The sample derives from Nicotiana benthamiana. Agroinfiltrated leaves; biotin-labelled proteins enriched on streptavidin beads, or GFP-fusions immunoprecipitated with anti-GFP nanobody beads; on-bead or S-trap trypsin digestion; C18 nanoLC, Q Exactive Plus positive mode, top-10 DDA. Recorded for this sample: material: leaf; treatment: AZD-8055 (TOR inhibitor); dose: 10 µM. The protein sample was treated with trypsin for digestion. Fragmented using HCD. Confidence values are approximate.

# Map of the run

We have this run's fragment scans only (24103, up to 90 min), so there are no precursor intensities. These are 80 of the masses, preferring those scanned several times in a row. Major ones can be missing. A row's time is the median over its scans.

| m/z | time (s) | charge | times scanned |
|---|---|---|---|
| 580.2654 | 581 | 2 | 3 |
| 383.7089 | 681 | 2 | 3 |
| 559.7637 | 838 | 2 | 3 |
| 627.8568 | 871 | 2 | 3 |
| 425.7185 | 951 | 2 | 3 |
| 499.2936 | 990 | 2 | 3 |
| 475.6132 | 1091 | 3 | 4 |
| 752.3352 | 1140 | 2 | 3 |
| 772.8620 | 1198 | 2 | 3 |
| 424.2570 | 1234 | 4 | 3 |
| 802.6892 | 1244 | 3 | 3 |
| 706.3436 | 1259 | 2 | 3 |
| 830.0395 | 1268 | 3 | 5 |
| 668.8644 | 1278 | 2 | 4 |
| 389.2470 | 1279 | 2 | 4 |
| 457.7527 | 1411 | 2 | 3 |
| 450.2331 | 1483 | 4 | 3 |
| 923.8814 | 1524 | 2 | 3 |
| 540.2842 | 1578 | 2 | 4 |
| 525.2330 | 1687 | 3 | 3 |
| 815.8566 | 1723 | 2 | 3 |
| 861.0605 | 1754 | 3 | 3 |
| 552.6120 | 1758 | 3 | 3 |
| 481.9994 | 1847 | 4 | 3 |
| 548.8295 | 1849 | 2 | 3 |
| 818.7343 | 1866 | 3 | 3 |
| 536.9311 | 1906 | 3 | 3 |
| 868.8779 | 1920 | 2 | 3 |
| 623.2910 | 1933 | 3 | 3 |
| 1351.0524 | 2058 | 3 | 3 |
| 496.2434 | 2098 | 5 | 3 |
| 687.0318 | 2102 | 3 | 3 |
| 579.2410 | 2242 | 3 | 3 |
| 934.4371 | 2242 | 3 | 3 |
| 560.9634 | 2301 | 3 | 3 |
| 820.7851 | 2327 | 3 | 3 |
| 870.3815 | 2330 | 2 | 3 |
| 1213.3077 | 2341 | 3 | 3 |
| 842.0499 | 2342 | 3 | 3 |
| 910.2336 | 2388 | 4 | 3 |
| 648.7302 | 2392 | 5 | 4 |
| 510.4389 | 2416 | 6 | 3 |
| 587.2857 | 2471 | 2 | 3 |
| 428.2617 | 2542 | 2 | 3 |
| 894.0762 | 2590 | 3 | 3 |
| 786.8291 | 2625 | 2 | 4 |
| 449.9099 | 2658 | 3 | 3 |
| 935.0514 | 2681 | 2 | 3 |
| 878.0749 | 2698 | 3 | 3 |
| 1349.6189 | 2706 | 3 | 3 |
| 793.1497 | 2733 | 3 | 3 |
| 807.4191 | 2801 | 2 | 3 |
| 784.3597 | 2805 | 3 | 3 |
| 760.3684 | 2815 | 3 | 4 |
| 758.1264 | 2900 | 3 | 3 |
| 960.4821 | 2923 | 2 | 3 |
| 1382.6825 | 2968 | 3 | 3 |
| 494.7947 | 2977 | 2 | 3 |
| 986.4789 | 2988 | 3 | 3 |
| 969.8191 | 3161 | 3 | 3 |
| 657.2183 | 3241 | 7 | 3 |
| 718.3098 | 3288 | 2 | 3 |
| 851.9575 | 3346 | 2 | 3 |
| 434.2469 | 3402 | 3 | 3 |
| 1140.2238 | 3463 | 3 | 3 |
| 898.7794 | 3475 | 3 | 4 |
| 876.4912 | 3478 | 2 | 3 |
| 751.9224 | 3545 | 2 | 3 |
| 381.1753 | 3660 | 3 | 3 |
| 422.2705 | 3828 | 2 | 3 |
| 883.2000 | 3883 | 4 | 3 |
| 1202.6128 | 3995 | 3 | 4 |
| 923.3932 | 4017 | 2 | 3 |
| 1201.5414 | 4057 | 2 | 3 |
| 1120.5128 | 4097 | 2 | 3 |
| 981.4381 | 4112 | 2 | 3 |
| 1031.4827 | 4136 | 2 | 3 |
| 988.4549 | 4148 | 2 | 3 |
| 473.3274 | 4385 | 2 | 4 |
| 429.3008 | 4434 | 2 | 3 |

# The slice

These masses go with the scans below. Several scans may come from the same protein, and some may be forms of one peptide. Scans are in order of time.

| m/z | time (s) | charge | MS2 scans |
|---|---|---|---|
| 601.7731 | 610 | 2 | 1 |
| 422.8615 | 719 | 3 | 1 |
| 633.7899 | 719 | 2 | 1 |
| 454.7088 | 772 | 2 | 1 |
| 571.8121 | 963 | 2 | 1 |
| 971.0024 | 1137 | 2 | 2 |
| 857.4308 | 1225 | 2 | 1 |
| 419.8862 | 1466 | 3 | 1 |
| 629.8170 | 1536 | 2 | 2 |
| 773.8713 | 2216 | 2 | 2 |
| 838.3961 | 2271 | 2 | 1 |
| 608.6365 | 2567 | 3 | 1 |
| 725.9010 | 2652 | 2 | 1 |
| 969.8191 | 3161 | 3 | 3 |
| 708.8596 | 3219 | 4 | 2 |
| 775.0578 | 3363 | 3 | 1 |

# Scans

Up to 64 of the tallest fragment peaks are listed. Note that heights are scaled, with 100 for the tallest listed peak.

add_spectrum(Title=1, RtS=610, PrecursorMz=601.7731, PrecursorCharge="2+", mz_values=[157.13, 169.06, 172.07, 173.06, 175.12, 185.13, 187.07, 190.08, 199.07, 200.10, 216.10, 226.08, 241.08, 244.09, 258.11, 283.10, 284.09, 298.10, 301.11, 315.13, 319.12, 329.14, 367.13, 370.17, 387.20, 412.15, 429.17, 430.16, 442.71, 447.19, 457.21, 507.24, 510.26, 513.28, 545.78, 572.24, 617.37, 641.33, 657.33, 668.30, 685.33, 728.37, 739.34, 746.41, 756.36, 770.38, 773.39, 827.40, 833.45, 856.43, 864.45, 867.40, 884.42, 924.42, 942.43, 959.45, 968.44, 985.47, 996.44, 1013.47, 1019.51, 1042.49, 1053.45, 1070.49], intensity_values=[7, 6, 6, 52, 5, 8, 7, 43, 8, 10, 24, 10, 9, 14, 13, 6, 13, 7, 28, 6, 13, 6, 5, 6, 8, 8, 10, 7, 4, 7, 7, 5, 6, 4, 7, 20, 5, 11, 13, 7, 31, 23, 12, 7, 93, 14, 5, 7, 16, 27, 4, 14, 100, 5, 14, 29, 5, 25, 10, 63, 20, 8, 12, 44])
Peptide candidates: {"NEGRDLAQEGN": "very strong"}
From: Ribulose bisphosphate carboxylase large chain (rbcL, Q3C1J4, Nicotiana sylvestris)
Matched peaks: 157.13 [int(LA-CO)], 169.06 [int(EG-H2O)], 172.07 [y2-H2O], 173.06 [y2-NH3], 185.13 [int(LA)], 187.07 [int(EG)], 190.08 [y2], 200.10 [int(AQ)], 216.10 [a2], 226.08 [b2-H2O], 244.09 [b2], 258.11 [int(QE)], 283.10 [b3-H2O], 284.09 [b3-NH3], 301.11 [b3], 315.13 [int(QEG)], 319.12 [y3], 329.14 [int(AQE)], 370.17 [b7-NH3^2], 429.17 [y4-H2O], 430.16 [y4-NH3], 442.71 [b8^2], 447.19 [y4], 457.21 [b4], 507.24 [b9^2], 572.24 [b5], 657.33 [a6], 668.30 [b6-NH3], 685.33 [b6], 728.37 [a7], 739.34 [b7-NH3], 756.36 [b7], 856.43 [a8], 867.40 [b8-NH3], 884.42 [b8], 942.43 [y9-NH3], 959.45 [y9], 985.47 [a9], 996.44 [b9-NH3], 1013.47 [b9], 1042.49 [a10], 1053.45 [b10-NH3], 1070.49 [b10]

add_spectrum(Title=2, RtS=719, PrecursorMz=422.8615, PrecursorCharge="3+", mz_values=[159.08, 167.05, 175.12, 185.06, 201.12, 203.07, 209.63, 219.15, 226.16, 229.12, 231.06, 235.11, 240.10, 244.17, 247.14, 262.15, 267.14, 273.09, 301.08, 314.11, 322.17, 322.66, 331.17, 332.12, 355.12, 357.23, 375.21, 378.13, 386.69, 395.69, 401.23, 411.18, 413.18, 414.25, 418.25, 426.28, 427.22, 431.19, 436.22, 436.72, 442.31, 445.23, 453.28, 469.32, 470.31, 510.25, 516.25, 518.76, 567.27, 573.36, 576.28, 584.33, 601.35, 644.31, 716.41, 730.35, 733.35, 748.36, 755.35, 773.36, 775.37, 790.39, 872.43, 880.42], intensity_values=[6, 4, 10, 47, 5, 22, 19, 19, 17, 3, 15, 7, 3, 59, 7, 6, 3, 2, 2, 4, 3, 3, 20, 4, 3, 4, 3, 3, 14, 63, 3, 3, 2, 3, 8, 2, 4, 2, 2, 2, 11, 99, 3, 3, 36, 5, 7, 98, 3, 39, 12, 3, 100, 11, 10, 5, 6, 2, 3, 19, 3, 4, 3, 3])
Peptide candidates: {"DDFVEQDRSR": "very strong"}
From: Ribulose bisphosphate carboxylase large chain (rbcL, Q3C1J4, Nicotiana sylvestris)
Matched peaks: 175.12 [y1], 201.12 [int(VE-CO)], 203.07 [a2], 209.63 [y3^2], 219.15 [int(FV-CO)], 229.12 [int(VE)], 231.06 [b2], 247.14 [int(FV)], 262.15 [y2], 267.14 [y4^2], 322.17 [y5-H2O^2], 322.66 [y5-NH3^2], 331.17 [y5^2], 378.13 [b3], 386.69 [y6-H2O^2], 395.69 [y6^2], 401.23 [y3-NH3], 418.25 [y3], 436.22 [y7-H2O^2], 436.72 [y7-NH3^2], 445.23 [y7^2], 510.25 [y8-NH3^2], 516.25 [y4-NH3], 518.76 [y8^2], 567.27 [y9-H2O^2], 576.28 [y9^2], 644.31 [y5-NH3], 773.36 [y6-NH3], 790.39 [y6], 872.43 [y7-NH3]

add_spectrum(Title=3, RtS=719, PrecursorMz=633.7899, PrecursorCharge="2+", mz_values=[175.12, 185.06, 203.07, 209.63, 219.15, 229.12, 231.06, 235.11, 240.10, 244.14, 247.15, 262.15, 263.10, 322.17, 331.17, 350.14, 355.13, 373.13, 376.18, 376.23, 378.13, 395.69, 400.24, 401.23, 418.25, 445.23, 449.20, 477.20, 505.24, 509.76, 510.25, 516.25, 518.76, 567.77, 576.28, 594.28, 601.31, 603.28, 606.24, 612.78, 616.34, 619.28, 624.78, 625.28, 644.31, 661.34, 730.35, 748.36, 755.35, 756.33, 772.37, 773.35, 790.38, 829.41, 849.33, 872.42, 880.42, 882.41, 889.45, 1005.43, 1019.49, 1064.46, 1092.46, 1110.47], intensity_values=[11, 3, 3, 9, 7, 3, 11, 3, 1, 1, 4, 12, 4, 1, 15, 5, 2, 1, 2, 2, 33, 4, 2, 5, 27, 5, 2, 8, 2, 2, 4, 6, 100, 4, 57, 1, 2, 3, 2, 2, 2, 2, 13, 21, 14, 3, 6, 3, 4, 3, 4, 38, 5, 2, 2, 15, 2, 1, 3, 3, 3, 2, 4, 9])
The same neutral mass as scan 2, at another charge and at about the same time. Shared peaks include scan 2's y2, y3, y5^2, y6, y6^2, y7^2, y8^2 and y9^2.
Peptide candidates: {"DDFVEQDRSR": "very strong"}
From: Ribulose bisphosphate carboxylase large chain (rbcL, Q3C1J4, Nicotiana sylvestris)
Matched peaks: 175.12 [y1], 203.07 [a2], 219.15 [int(FV-CO)], 229.12 [int(VE)], 231.06 [b2], 235.11 [int(DF-CO)], 244.14 [y2-H2O], 247.15 [int(FV)], 262.15 [y2], 263.10 [int(DF)], 322.17 [y5-H2O^2], 331.17 [y5^2], 350.14 [a3], 355.13 [int(EQD-H2O)], 373.13 [int(EQD)], 376.18 [int(FVE)], 378.13 [b3], 395.69 [y6^2], 400.24 [y3-H2O], 401.23 [y3-NH3], 418.25 [y3], 445.23 [y7^2], 449.20 [a4], 477.20 [b4], 509.76 [y8-H2O^2], 510.25 [y8-NH3^2], 516.25 [y4-NH3], 518.76 [y8^2], 567.77 [y9-NH3^2], 576.28 [y9^2], 606.24 [b5], 624.78 [parent-H2O^2], 625.28 [parent-NH3^2], 644.31 [y5-NH3], 661.34 [y5], 772.37 [y6-H2O], 773.35 [y6-NH3], 790.38 [y6], 849.33 [b7], 872.42 [y7-NH3], 889.45 [y7], 1005.43 [b8], 1019.49 [y8-NH3], 1092.46 [b9]

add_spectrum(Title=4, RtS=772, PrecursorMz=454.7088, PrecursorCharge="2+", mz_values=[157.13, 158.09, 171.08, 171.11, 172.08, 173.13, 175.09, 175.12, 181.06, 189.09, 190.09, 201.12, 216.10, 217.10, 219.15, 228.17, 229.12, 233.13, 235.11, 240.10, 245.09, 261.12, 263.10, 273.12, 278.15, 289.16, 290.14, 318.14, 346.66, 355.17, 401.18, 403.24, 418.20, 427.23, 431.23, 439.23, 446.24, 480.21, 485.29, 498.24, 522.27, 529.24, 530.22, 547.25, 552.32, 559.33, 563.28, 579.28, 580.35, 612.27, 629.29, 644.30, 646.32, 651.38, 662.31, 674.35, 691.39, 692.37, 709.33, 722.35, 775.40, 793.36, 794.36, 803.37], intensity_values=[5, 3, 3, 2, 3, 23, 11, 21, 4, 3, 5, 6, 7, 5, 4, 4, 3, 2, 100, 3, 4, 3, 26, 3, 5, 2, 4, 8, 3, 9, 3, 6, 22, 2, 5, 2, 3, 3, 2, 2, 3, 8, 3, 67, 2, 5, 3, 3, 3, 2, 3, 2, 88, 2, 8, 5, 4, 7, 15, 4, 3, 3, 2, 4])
Peptide candidates: {"DFVEQDR": "very strong"}
From: Ribulose bisphosphate carboxylase large chain (rbcL, Q3C1J4, Nicotiana sylvestris)
Matched peaks: 158.09 [y1-NH3], 175.12 [y1], 201.12 [int(VE-CO)], 229.12 [int(VE)], 235.11 [a2], 245.09 [b2-H2O], 263.10 [b2], 273.12 [y2-NH3], 290.14 [y2], 401.18 [y3-NH3], 418.20 [y3], 529.24 [y4-H2O], 530.22 [y4-NH3], 547.25 [y4], 629.29 [y5-NH3], 646.32 [y5]

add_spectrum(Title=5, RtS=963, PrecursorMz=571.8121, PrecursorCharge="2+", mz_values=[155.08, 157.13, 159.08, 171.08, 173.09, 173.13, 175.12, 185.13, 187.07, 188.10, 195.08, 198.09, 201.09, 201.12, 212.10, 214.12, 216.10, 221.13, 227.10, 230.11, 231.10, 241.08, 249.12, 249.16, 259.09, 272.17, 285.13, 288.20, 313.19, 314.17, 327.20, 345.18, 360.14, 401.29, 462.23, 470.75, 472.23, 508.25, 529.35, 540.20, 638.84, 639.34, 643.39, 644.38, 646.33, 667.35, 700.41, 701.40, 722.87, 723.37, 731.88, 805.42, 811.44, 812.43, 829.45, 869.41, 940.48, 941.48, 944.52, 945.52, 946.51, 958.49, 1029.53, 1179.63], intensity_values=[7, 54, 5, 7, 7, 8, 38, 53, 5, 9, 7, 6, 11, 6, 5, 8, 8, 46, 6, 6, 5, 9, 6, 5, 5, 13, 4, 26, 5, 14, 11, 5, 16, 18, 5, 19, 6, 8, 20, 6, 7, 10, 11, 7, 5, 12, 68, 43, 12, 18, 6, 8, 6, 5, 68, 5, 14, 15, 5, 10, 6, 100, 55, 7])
Peptide candidates: {"LAQEGNEIIR": "very strong"}
From: Ribulose bisphosphate carboxylase large chain (rbcL, Q3C1J4, Nicotiana sylvestris)
Matched peaks: 157.13 [a2], 159.08 [int(EG-CO)], 175.12 [y1], 185.13 [b2], 187.07 [int(EG)], 288.20 [y2], 313.19 [b3], 401.29 [y3], 470.75 [y8-H2O^2], 644.38 [y5], 812.43 [y7-H2O], 940.48 [y8-H2O], 941.48 [y8-H2O M+1], 958.49 [y8], 1029.53 [y9]

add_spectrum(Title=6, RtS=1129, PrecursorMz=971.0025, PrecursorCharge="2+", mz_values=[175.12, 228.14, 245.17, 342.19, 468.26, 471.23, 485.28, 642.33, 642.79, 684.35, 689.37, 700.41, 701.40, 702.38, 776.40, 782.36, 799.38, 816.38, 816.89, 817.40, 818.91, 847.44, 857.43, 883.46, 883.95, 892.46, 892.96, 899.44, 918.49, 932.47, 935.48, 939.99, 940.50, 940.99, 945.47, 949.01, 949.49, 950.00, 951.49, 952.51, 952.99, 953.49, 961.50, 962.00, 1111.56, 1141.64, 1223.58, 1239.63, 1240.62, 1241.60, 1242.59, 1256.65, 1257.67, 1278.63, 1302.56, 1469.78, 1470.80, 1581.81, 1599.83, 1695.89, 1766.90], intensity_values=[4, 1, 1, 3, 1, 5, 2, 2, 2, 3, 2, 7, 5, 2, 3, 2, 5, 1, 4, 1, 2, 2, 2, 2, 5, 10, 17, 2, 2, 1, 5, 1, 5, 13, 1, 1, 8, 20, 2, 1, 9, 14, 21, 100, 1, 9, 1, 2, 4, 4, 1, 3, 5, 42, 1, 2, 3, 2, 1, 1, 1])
Peptide candidates: {"ARNEGRDLAQEGNEIIR": "very strong"}
From: Ribulose bisphosphate carboxylase large chain (rbcL, Q3C1J4, Nicotiana sylvestris)
Matched peaks: 175.12 [y1], 228.14 [b2], 342.19 [b3], 471.23 [b4], 684.35 [b6], 701.40 [y6], 782.36 [b7-NH3], 799.38 [b7], 857.43 [y15^2], 883.95 [b16^2], 935.48 [y16^2], 940.50 [y8-H2O], 962.00 [parent-H2O^2], 1111.56 [b10], 1223.58 [b11-NH3], 1239.63 [y11-H2O], 1240.62 [b11], 1257.67 [y11], 1581.81 [y14-H2O], 1599.83 [y14], 1766.90 [b16]

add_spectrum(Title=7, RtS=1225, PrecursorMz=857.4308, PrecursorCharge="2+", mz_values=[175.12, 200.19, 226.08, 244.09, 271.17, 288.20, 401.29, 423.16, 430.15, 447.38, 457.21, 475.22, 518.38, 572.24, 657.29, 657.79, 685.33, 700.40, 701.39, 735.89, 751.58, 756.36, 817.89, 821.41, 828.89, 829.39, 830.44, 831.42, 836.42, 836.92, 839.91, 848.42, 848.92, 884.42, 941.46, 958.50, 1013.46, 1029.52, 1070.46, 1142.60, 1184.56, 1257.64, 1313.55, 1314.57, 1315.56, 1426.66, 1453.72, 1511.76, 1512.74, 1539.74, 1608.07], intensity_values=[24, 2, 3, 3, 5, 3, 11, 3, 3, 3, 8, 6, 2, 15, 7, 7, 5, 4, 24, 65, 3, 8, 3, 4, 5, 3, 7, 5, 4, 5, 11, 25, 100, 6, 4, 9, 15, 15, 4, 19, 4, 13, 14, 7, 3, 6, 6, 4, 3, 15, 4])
Against scan 6, the neutral mass is about 227.14 Da lighter. The peaks in common include scan 6's y1, y6 and y11. Shifted by that mass: scan 6's b4 to 244.09 (b2 here), b6 to 457.21 (b4 here), b7 to 572.24 (b5 here), b10 to 884.42 (b8 here), b11 to 1013.46 (b9 here).
Peptide candidates: {"NEGRDLAQEGNEIIR": "very strong"}
From: Ribulose bisphosphate carboxylase large chain (rbcL, Q3C1J4, Nicotiana sylvestris)
Matched peaks: 175.12 [y1], 226.08 [b2-H2O], 244.09 [b2], 271.17 [y2-NH3], 288.20 [y2], 401.29 [y3], 457.21 [b4], 572.24 [b5], 657.29 [b12^2], 657.79 [b12^2 M+1], 685.33 [b6], 701.39 [y6], 735.89 [y13^2], 756.36 [b7], 830.44 [y7], 848.42 [parent-H2O^2], 848.92 [parent-NH3^2], 884.42 [b8], 941.46 [y8-NH3], 958.50 [y8], 1013.46 [b9], 1029.52 [y9], 1142.60 [y10], 1257.64 [y11], 1426.66 [b13], 1453.72 [y13-NH3], 1539.74 [b14]

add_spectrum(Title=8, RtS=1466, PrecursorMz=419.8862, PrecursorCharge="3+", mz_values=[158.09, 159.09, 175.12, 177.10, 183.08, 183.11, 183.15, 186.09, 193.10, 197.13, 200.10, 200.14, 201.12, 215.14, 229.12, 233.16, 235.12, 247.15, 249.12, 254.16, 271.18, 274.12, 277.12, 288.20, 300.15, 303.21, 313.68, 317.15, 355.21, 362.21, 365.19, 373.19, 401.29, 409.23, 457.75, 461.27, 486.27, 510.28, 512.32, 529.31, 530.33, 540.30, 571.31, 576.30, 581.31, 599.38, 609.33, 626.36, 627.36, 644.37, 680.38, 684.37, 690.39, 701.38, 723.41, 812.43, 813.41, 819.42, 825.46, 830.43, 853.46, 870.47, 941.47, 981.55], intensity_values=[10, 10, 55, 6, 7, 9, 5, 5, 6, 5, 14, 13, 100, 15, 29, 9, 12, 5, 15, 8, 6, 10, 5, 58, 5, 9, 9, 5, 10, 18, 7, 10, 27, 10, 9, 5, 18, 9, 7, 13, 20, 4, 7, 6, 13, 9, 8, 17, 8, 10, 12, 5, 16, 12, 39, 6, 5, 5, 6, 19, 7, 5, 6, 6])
Against scan 5, the neutral mass is about 115.03 Da heavier. Shared peaks include scan 5's y1, y2, y3 and y5. Shifted by that mass: that scan's b2 to 300.15 (b3 here).
Peptide candidates: {"DLAQEGNEIIR": "very strong"}
From: Ribulose bisphosphate carboxylase large chain (rbcL, Q3C1J4, Nicotiana sylvestris)
Matched peaks: 158.09 [y1-NH3], 175.12 [y1], 200.10 [int(AQ)], 201.12 [a2], 229.12 [b2], 271.18 [y2-NH3], 288.20 [y2], 300.15 [b3], 313.68 [y5-H2O^2], 401.29 [y3], 512.32 [y4-H2O], 530.33 [y4], 626.36 [y5-H2O], 644.37 [y5], 684.37 [y6-NH3], 812.43 [y7-H2O], 813.41 [y7-NH3], 830.43 [y7], 941.47 [y8-NH3]

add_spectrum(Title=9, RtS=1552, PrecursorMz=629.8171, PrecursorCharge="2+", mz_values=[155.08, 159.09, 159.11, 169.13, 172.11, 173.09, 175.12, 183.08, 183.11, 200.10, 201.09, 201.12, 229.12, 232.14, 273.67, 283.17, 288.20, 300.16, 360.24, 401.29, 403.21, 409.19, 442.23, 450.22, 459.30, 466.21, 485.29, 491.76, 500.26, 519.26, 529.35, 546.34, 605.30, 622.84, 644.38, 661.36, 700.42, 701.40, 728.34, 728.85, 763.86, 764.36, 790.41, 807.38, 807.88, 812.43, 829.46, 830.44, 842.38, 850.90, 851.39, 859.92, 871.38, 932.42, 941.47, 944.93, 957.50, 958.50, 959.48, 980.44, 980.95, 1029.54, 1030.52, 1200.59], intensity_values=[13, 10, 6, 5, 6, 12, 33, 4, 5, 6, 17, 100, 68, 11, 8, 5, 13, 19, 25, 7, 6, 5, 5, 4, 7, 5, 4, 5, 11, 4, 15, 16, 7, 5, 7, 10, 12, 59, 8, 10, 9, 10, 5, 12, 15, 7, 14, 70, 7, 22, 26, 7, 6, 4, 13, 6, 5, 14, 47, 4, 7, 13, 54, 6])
Relative to scan 8, this peptide measures about 0.98 Da heavier. The peaks in common include that scan's b2, b3, y1, y2, y3, y5 and y7.
Peptide candidates: {"DLAQ[+0.9840]EGNEIIR": "very strong"}
From: Ribulose bisphosphate carboxylase large chain (rbcL, Q3C1J4, Nicotiana sylvestris)
Matched peaks: 173.09 [int(AQ[+0.9840]-CO)], 175.12 [y1], 201.09 [int(AQ[+0.9840])], 201.12 [a2], 229.12 [b2], 288.20 [y2], 300.16 [b3], 401.29 [y3], 644.38 [y5], 701.40 [y6], 812.43 [y7-H2O], 830.44 [y7], 941.47 [y8-H2O], 959.48 [y8], 1030.52 [y9]

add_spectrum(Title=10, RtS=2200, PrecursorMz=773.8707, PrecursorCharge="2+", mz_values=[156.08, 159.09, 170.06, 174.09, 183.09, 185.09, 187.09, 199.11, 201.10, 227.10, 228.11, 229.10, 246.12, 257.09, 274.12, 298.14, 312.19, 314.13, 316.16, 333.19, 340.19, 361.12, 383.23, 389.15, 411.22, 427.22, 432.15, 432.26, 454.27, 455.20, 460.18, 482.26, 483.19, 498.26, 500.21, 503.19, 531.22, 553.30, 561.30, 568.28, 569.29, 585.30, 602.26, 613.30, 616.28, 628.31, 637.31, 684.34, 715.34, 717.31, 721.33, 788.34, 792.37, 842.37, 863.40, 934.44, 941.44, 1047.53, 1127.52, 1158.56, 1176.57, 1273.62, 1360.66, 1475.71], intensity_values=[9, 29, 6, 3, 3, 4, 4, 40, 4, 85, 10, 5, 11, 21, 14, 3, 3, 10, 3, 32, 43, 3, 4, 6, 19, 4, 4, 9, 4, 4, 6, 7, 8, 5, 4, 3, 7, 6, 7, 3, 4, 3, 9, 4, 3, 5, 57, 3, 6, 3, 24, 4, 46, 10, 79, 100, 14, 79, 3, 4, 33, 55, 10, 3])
Peptide candidates: {"WSPELAAAC[+57.0215]EVWK": "very strong"}
From: Ribulose bisphosphate carboxylase large chain (rbcL, Q3C1J4, Nicotiana sylvestris)
Matched peaks: 159.09 [imm W], 185.09 [int(SP)], 199.11 [int(PE-CO)], 227.10 [int(PE)], 246.12 [a2], 274.12 [b2], 314.13 [int(SPE)], 316.16 [y2-NH3], 333.19 [y2], 340.19 [int(PEL)], 361.12 [int(AC[+57.0215]E)], 389.15 [int(C[+57.0215]EV)], 411.22 [int(PELA)], 427.22 [int(SPEL)], 432.26 [y3], 460.18 [int(AC[+57.0215]EV)], 482.26 [int(PELAA)], 500.21 [b4], 553.30 [int(PELAAA)], 561.30 [y4], 585.30 [a5], 613.30 [b5], 628.31 [y11-H2O^2], 637.31 [y11^2], 684.34 [b6], 721.33 [y5], 792.37 [y6], 863.40 [y7], 934.44 [y8], 1047.53 [y9], 1158.56 [y10-H2O], 1176.57 [y10], 1273.62 [y11], 1360.66 [y12]

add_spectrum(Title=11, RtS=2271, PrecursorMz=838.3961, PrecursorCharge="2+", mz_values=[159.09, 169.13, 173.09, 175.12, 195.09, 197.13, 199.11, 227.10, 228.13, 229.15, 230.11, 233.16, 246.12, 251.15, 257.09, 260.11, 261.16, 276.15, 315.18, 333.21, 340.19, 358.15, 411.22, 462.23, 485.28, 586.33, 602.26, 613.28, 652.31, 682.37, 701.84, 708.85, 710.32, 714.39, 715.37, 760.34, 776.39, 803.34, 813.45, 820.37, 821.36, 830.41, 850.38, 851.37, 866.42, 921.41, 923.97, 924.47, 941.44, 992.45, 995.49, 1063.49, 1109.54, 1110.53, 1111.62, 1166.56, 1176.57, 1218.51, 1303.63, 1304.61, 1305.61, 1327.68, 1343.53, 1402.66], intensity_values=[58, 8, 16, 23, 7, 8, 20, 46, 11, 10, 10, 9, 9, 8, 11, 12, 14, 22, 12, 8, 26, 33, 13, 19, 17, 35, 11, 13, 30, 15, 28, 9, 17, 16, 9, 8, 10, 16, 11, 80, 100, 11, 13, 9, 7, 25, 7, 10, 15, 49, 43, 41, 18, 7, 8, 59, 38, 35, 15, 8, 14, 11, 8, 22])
Against scan 10, the neutral mass is about 129.05 Da heavier. Shifted by that mass: that scan's y2 to 462.23 (y3 here), y5 to 850.38 (y6 here), y6 to 921.41 (y7 here), y7 to 992.45 (y8 here), y8 to 1063.49 (y9 here).
Peptide candidates: {"WSPELAAAC[+57.0215]EVWKE": "very strong"}
From: Ribulose bisphosphate carboxylase large chain (rbcL, Q3C1J4, Nicotiana sylvestris)
Matched peaks: 159.09 [imm W], 246.12 [a2], 276.15 [y2], 340.19 [int(PEL)], 462.23 [y3], 701.84 [y12^2], 850.38 [y6], 921.41 [y7], 992.45 [y8], 1063.49 [y9], 1176.57 [y10], 1305.61 [y11], 1402.66 [y12]

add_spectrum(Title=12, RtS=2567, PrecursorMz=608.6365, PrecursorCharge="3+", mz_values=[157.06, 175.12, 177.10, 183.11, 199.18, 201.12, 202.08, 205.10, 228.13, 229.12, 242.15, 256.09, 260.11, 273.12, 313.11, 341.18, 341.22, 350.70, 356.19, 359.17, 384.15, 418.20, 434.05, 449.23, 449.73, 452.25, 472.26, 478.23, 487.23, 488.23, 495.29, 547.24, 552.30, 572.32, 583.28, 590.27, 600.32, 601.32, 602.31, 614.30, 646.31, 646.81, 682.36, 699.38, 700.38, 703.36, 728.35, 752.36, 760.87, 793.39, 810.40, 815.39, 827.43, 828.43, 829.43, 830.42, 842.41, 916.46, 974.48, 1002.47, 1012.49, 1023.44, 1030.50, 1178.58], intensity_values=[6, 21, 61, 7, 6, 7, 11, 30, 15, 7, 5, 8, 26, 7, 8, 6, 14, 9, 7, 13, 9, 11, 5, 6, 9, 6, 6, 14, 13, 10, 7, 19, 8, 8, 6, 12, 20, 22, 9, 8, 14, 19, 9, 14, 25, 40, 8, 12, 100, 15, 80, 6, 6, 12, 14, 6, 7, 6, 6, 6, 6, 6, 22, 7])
Against scan 4, the neutral mass is about 915.48 Da heavier. Recurring here: that scan's y1, y3, y4 and y5. Moved by the same mass: that scan's b2 to 1178.58 (b10 here).
Peptide candidates: {"GFVDLLRDDFVEQDR": "very strong"}
From: Ribulose bisphosphate carboxylase large chain (rbcL, Q3C1J4, Nicotiana sylvestris)
Matched peaks: 175.12 [y1], 177.10 [a2], 201.12 [int(DL-CO)], 205.10 [b2], 229.12 [int(DL)], 273.12 [y2-NH3], 418.20 [y3], 547.24 [y4], 590.27 [y9^2], 646.31 [y5], 646.81 [y10^2], 703.36 [y11^2], 752.36 [y12-NH3^2], 760.87 [y12^2], 793.39 [y6], 810.40 [y13^2], 1023.44 [y8], 1178.58 [b10]

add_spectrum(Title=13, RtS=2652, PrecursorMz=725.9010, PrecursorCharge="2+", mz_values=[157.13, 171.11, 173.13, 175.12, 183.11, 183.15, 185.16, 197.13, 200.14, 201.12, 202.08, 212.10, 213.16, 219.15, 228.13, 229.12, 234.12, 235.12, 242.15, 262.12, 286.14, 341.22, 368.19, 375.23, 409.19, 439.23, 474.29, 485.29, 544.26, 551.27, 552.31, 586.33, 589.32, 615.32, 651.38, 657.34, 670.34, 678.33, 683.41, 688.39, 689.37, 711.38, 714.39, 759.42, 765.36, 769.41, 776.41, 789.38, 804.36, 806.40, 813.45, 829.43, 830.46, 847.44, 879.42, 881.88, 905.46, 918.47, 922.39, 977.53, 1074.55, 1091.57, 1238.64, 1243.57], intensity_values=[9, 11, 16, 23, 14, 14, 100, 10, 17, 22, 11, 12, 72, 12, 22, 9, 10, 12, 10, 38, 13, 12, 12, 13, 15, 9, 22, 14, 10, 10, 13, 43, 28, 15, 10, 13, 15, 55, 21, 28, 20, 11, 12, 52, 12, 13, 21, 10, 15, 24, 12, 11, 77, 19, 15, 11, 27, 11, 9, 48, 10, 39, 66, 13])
Peptide candidates: {"IVFNFAAVDVLDK": "very strong"}
From: Ribulose bisphosphate carboxylase large chain (rbcL, Q3C1J4, Nicotiana sylvestris)
Matched peaks: 171.11 [int(AV)], 185.16 [a2], 201.12 [int(LD-CO)], 213.16 [b2], 229.12 [int(LD)], 234.12 [int(FN-CO)], 242.15 [int(AAV)], 262.12 [int(FN)], 375.23 [y3], 409.19 [int(FNF)], 474.29 [y4], 589.32 [y5], 688.39 [y6], 759.42 [y7], 830.46 [y8], 977.53 [y9], 1074.55 [y10-NH3], 1091.57 [y10], 1238.64 [y11]

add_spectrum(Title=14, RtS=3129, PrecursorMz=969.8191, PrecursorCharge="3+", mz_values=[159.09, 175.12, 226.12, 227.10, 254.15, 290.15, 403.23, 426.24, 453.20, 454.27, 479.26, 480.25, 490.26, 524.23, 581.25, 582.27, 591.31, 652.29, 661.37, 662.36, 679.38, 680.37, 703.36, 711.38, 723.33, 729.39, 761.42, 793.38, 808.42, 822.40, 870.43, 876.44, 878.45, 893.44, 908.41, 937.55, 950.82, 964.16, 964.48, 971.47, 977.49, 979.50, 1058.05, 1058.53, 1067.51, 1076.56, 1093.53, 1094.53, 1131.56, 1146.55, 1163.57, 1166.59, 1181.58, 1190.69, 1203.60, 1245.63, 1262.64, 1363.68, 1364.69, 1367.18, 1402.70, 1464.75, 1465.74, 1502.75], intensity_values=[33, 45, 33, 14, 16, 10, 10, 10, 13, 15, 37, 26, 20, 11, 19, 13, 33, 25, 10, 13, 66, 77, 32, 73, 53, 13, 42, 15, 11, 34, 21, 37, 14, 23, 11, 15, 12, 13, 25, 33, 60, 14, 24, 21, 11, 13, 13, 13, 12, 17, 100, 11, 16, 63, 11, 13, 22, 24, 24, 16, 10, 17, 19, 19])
Peptide candidates: {"[+57.0215]-LEGERDITLGFVDLLRDDFVEQDR": "very weak", "LEGERD[+57.0215]ITLGFVDLLRDDFVEQDR": "very weak", "LE[+57.0215]GERDITLGFVDLLRDDFVEQDR": "very weak", "LEGE[+57.0215]RDITLGFVDLLRDDFVEQDR": "very weak"}
From: Ribulose bisphosphate carboxylase large chain (rbcL, Q3C1J4, Nicotiana sylvestris), if the peptide is right
Matched peaks (top candidate): 175.12 [y1], 290.15 [y2], 703.36 [y11^2], 793.38 [y6], 808.42 [b14^2], 870.43 [b7], 908.41 [y7], 964.16 [parent-NH3^3], 971.47 [b8], 1058.05 [b18^2], 1131.56 [b19^2], 1245.63 [b21^2], 1367.18 [b23^2], 1502.75 [b13]

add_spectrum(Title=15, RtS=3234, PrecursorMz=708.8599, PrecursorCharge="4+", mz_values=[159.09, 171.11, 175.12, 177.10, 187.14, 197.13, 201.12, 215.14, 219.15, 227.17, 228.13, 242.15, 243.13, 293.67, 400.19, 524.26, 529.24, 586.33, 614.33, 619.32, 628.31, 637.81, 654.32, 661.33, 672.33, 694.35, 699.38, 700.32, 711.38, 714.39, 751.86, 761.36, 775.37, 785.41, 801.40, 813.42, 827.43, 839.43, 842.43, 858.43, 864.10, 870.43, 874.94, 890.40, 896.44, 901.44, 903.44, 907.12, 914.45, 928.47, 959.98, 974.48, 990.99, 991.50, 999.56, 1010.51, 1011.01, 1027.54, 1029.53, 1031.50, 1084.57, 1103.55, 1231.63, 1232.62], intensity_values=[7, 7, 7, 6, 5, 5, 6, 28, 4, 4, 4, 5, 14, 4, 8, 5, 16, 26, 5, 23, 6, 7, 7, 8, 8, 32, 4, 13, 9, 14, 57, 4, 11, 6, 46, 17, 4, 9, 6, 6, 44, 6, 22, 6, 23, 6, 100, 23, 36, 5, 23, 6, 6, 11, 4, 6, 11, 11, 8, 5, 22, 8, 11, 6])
Peptide candidates: {"LEGERDITLGFVDLLRDDFVEQD[-18.0106]R": "strong"}
From: Ribulose bisphosphate carboxylase large chain (rbcL, Q3C1J4, Nicotiana sylvestris)
Matched peaks: 171.11 [int(LG)], 175.12 [y1], 215.14 [a2], 227.17 [int(LL)], 243.13 [b2], 400.19 [y3], 529.24 [y4], 628.31 [y5], 637.81 [y10^2], 672.33 [a6], 694.35 [y11^2], 700.32 [b6], 751.86 [y12^2], 775.37 [y6], 801.40 [y13^2], 813.42 [b7], 827.43 [b15-H2O^2], 864.10 [y22^3], 874.94 [y14^2], 890.40 [y7], 896.44 [b8-H2O], 903.44 [y15^2], 907.12 [y23^3], 914.45 [b8], 959.98 [y16^2], 1010.51 [y17^2], 1011.01 [y17^2 M+1], 1027.54 [b9], 1029.53 [b18^2], 1084.57 [b10], 1231.63 [b11]

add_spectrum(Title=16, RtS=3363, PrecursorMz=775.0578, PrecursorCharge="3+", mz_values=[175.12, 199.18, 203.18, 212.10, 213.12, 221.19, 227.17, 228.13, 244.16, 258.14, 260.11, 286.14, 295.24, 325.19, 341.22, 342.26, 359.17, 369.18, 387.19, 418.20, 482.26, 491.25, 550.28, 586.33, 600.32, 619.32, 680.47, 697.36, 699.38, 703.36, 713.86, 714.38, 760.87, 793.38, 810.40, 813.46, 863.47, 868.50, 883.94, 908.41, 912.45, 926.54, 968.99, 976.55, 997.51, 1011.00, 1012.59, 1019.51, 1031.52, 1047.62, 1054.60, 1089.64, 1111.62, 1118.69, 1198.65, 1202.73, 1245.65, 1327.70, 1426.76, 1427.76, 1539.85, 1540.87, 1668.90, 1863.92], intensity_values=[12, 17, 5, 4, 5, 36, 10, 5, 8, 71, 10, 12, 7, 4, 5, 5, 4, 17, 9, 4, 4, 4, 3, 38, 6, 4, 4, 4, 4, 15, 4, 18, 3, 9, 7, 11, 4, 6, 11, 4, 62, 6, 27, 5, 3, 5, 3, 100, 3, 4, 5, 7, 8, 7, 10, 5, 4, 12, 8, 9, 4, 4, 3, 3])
Peptide candidates: {"[+57.0215]-DITLGFVDLLRDDFVEQDR": "very weak", "D[+57.0215]ITLGFVDLLRDDFVEQDR": "very weak"}
From: Ribulose bisphosphate carboxylase large chain (rbcL, Q3C1J4, Nicotiana sylvestris), if the peptide is right
Matched peaks (top candidate): 175.12 [y1], 199.18 [int(LL-CO)], 227.17 [int(LL)], 258.14 [a2], 286.14 [b2], 369.18 [b3-H2O], 387.19 [b3], 418.20 [y3], 482.26 [b4-H2O], 703.36 [y11^2], 760.87 [y12^2], 793.38 [y6], 810.40 [y13^2], 883.94 [y14^2], 908.41 [y7], 912.45 [y15^2], 968.99 [y16^2], 1011.00 [y17-NH3^2], 1019.51 [y17^2]

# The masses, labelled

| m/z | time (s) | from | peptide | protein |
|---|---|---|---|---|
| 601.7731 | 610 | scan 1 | NEGRDLAQEGN | rbcL |
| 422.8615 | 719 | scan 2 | DDFVEQDRSR | rbcL |
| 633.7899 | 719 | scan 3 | DDFVEQDRSR | rbcL |
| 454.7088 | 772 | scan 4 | DFVEQDR | rbcL |
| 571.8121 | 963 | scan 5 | LAQEGNEIIR | rbcL |
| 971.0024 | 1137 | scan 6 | ARNEGRDLAQEGNEIIR | rbcL |
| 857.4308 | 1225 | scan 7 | NEGRDLAQEGNEIIR | rbcL |
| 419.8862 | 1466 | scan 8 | DLAQEGNEIIR | rbcL |
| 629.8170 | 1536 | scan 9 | DLAQ[+0.9840]EGNEIIR | rbcL |
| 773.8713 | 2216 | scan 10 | WSPELAAAC[+57.0215]EVWK | rbcL |
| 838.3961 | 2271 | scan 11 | WSPELAAAC[+57.0215]EVWKE | rbcL |
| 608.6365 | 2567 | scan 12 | GFVDLLRDDFVEQDR | rbcL |
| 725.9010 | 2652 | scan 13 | IVFNFAAVDVLDK | rbcL |
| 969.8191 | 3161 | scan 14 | [+57.0215]-LEGERDITLGFVDLLRDDFVEQDR (only a guess) | rbcL, if the peptide is right |
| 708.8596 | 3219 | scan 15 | LEGERDITLGFVDLLRDDFVEQD[-18.0106]R | rbcL |
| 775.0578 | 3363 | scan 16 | [+57.0215]-DITLGFVDLLRDDFVEQDR (only a guess) | rbcL, if the peptide is right |

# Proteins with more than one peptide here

- Scans 1, 2, 3, 4, 5, 6, 7, 8, 9, 10, 11, 12, 13 and 15: 12 peptides of Ribulose bisphosphate carboxylase large chain (rbcL, Q3C1J4, Nicotiana sylvestris). These scans cover residues 335-360, 430-446 and 451-477 of its 477 residues. Scans 14 and 16 may belong here too.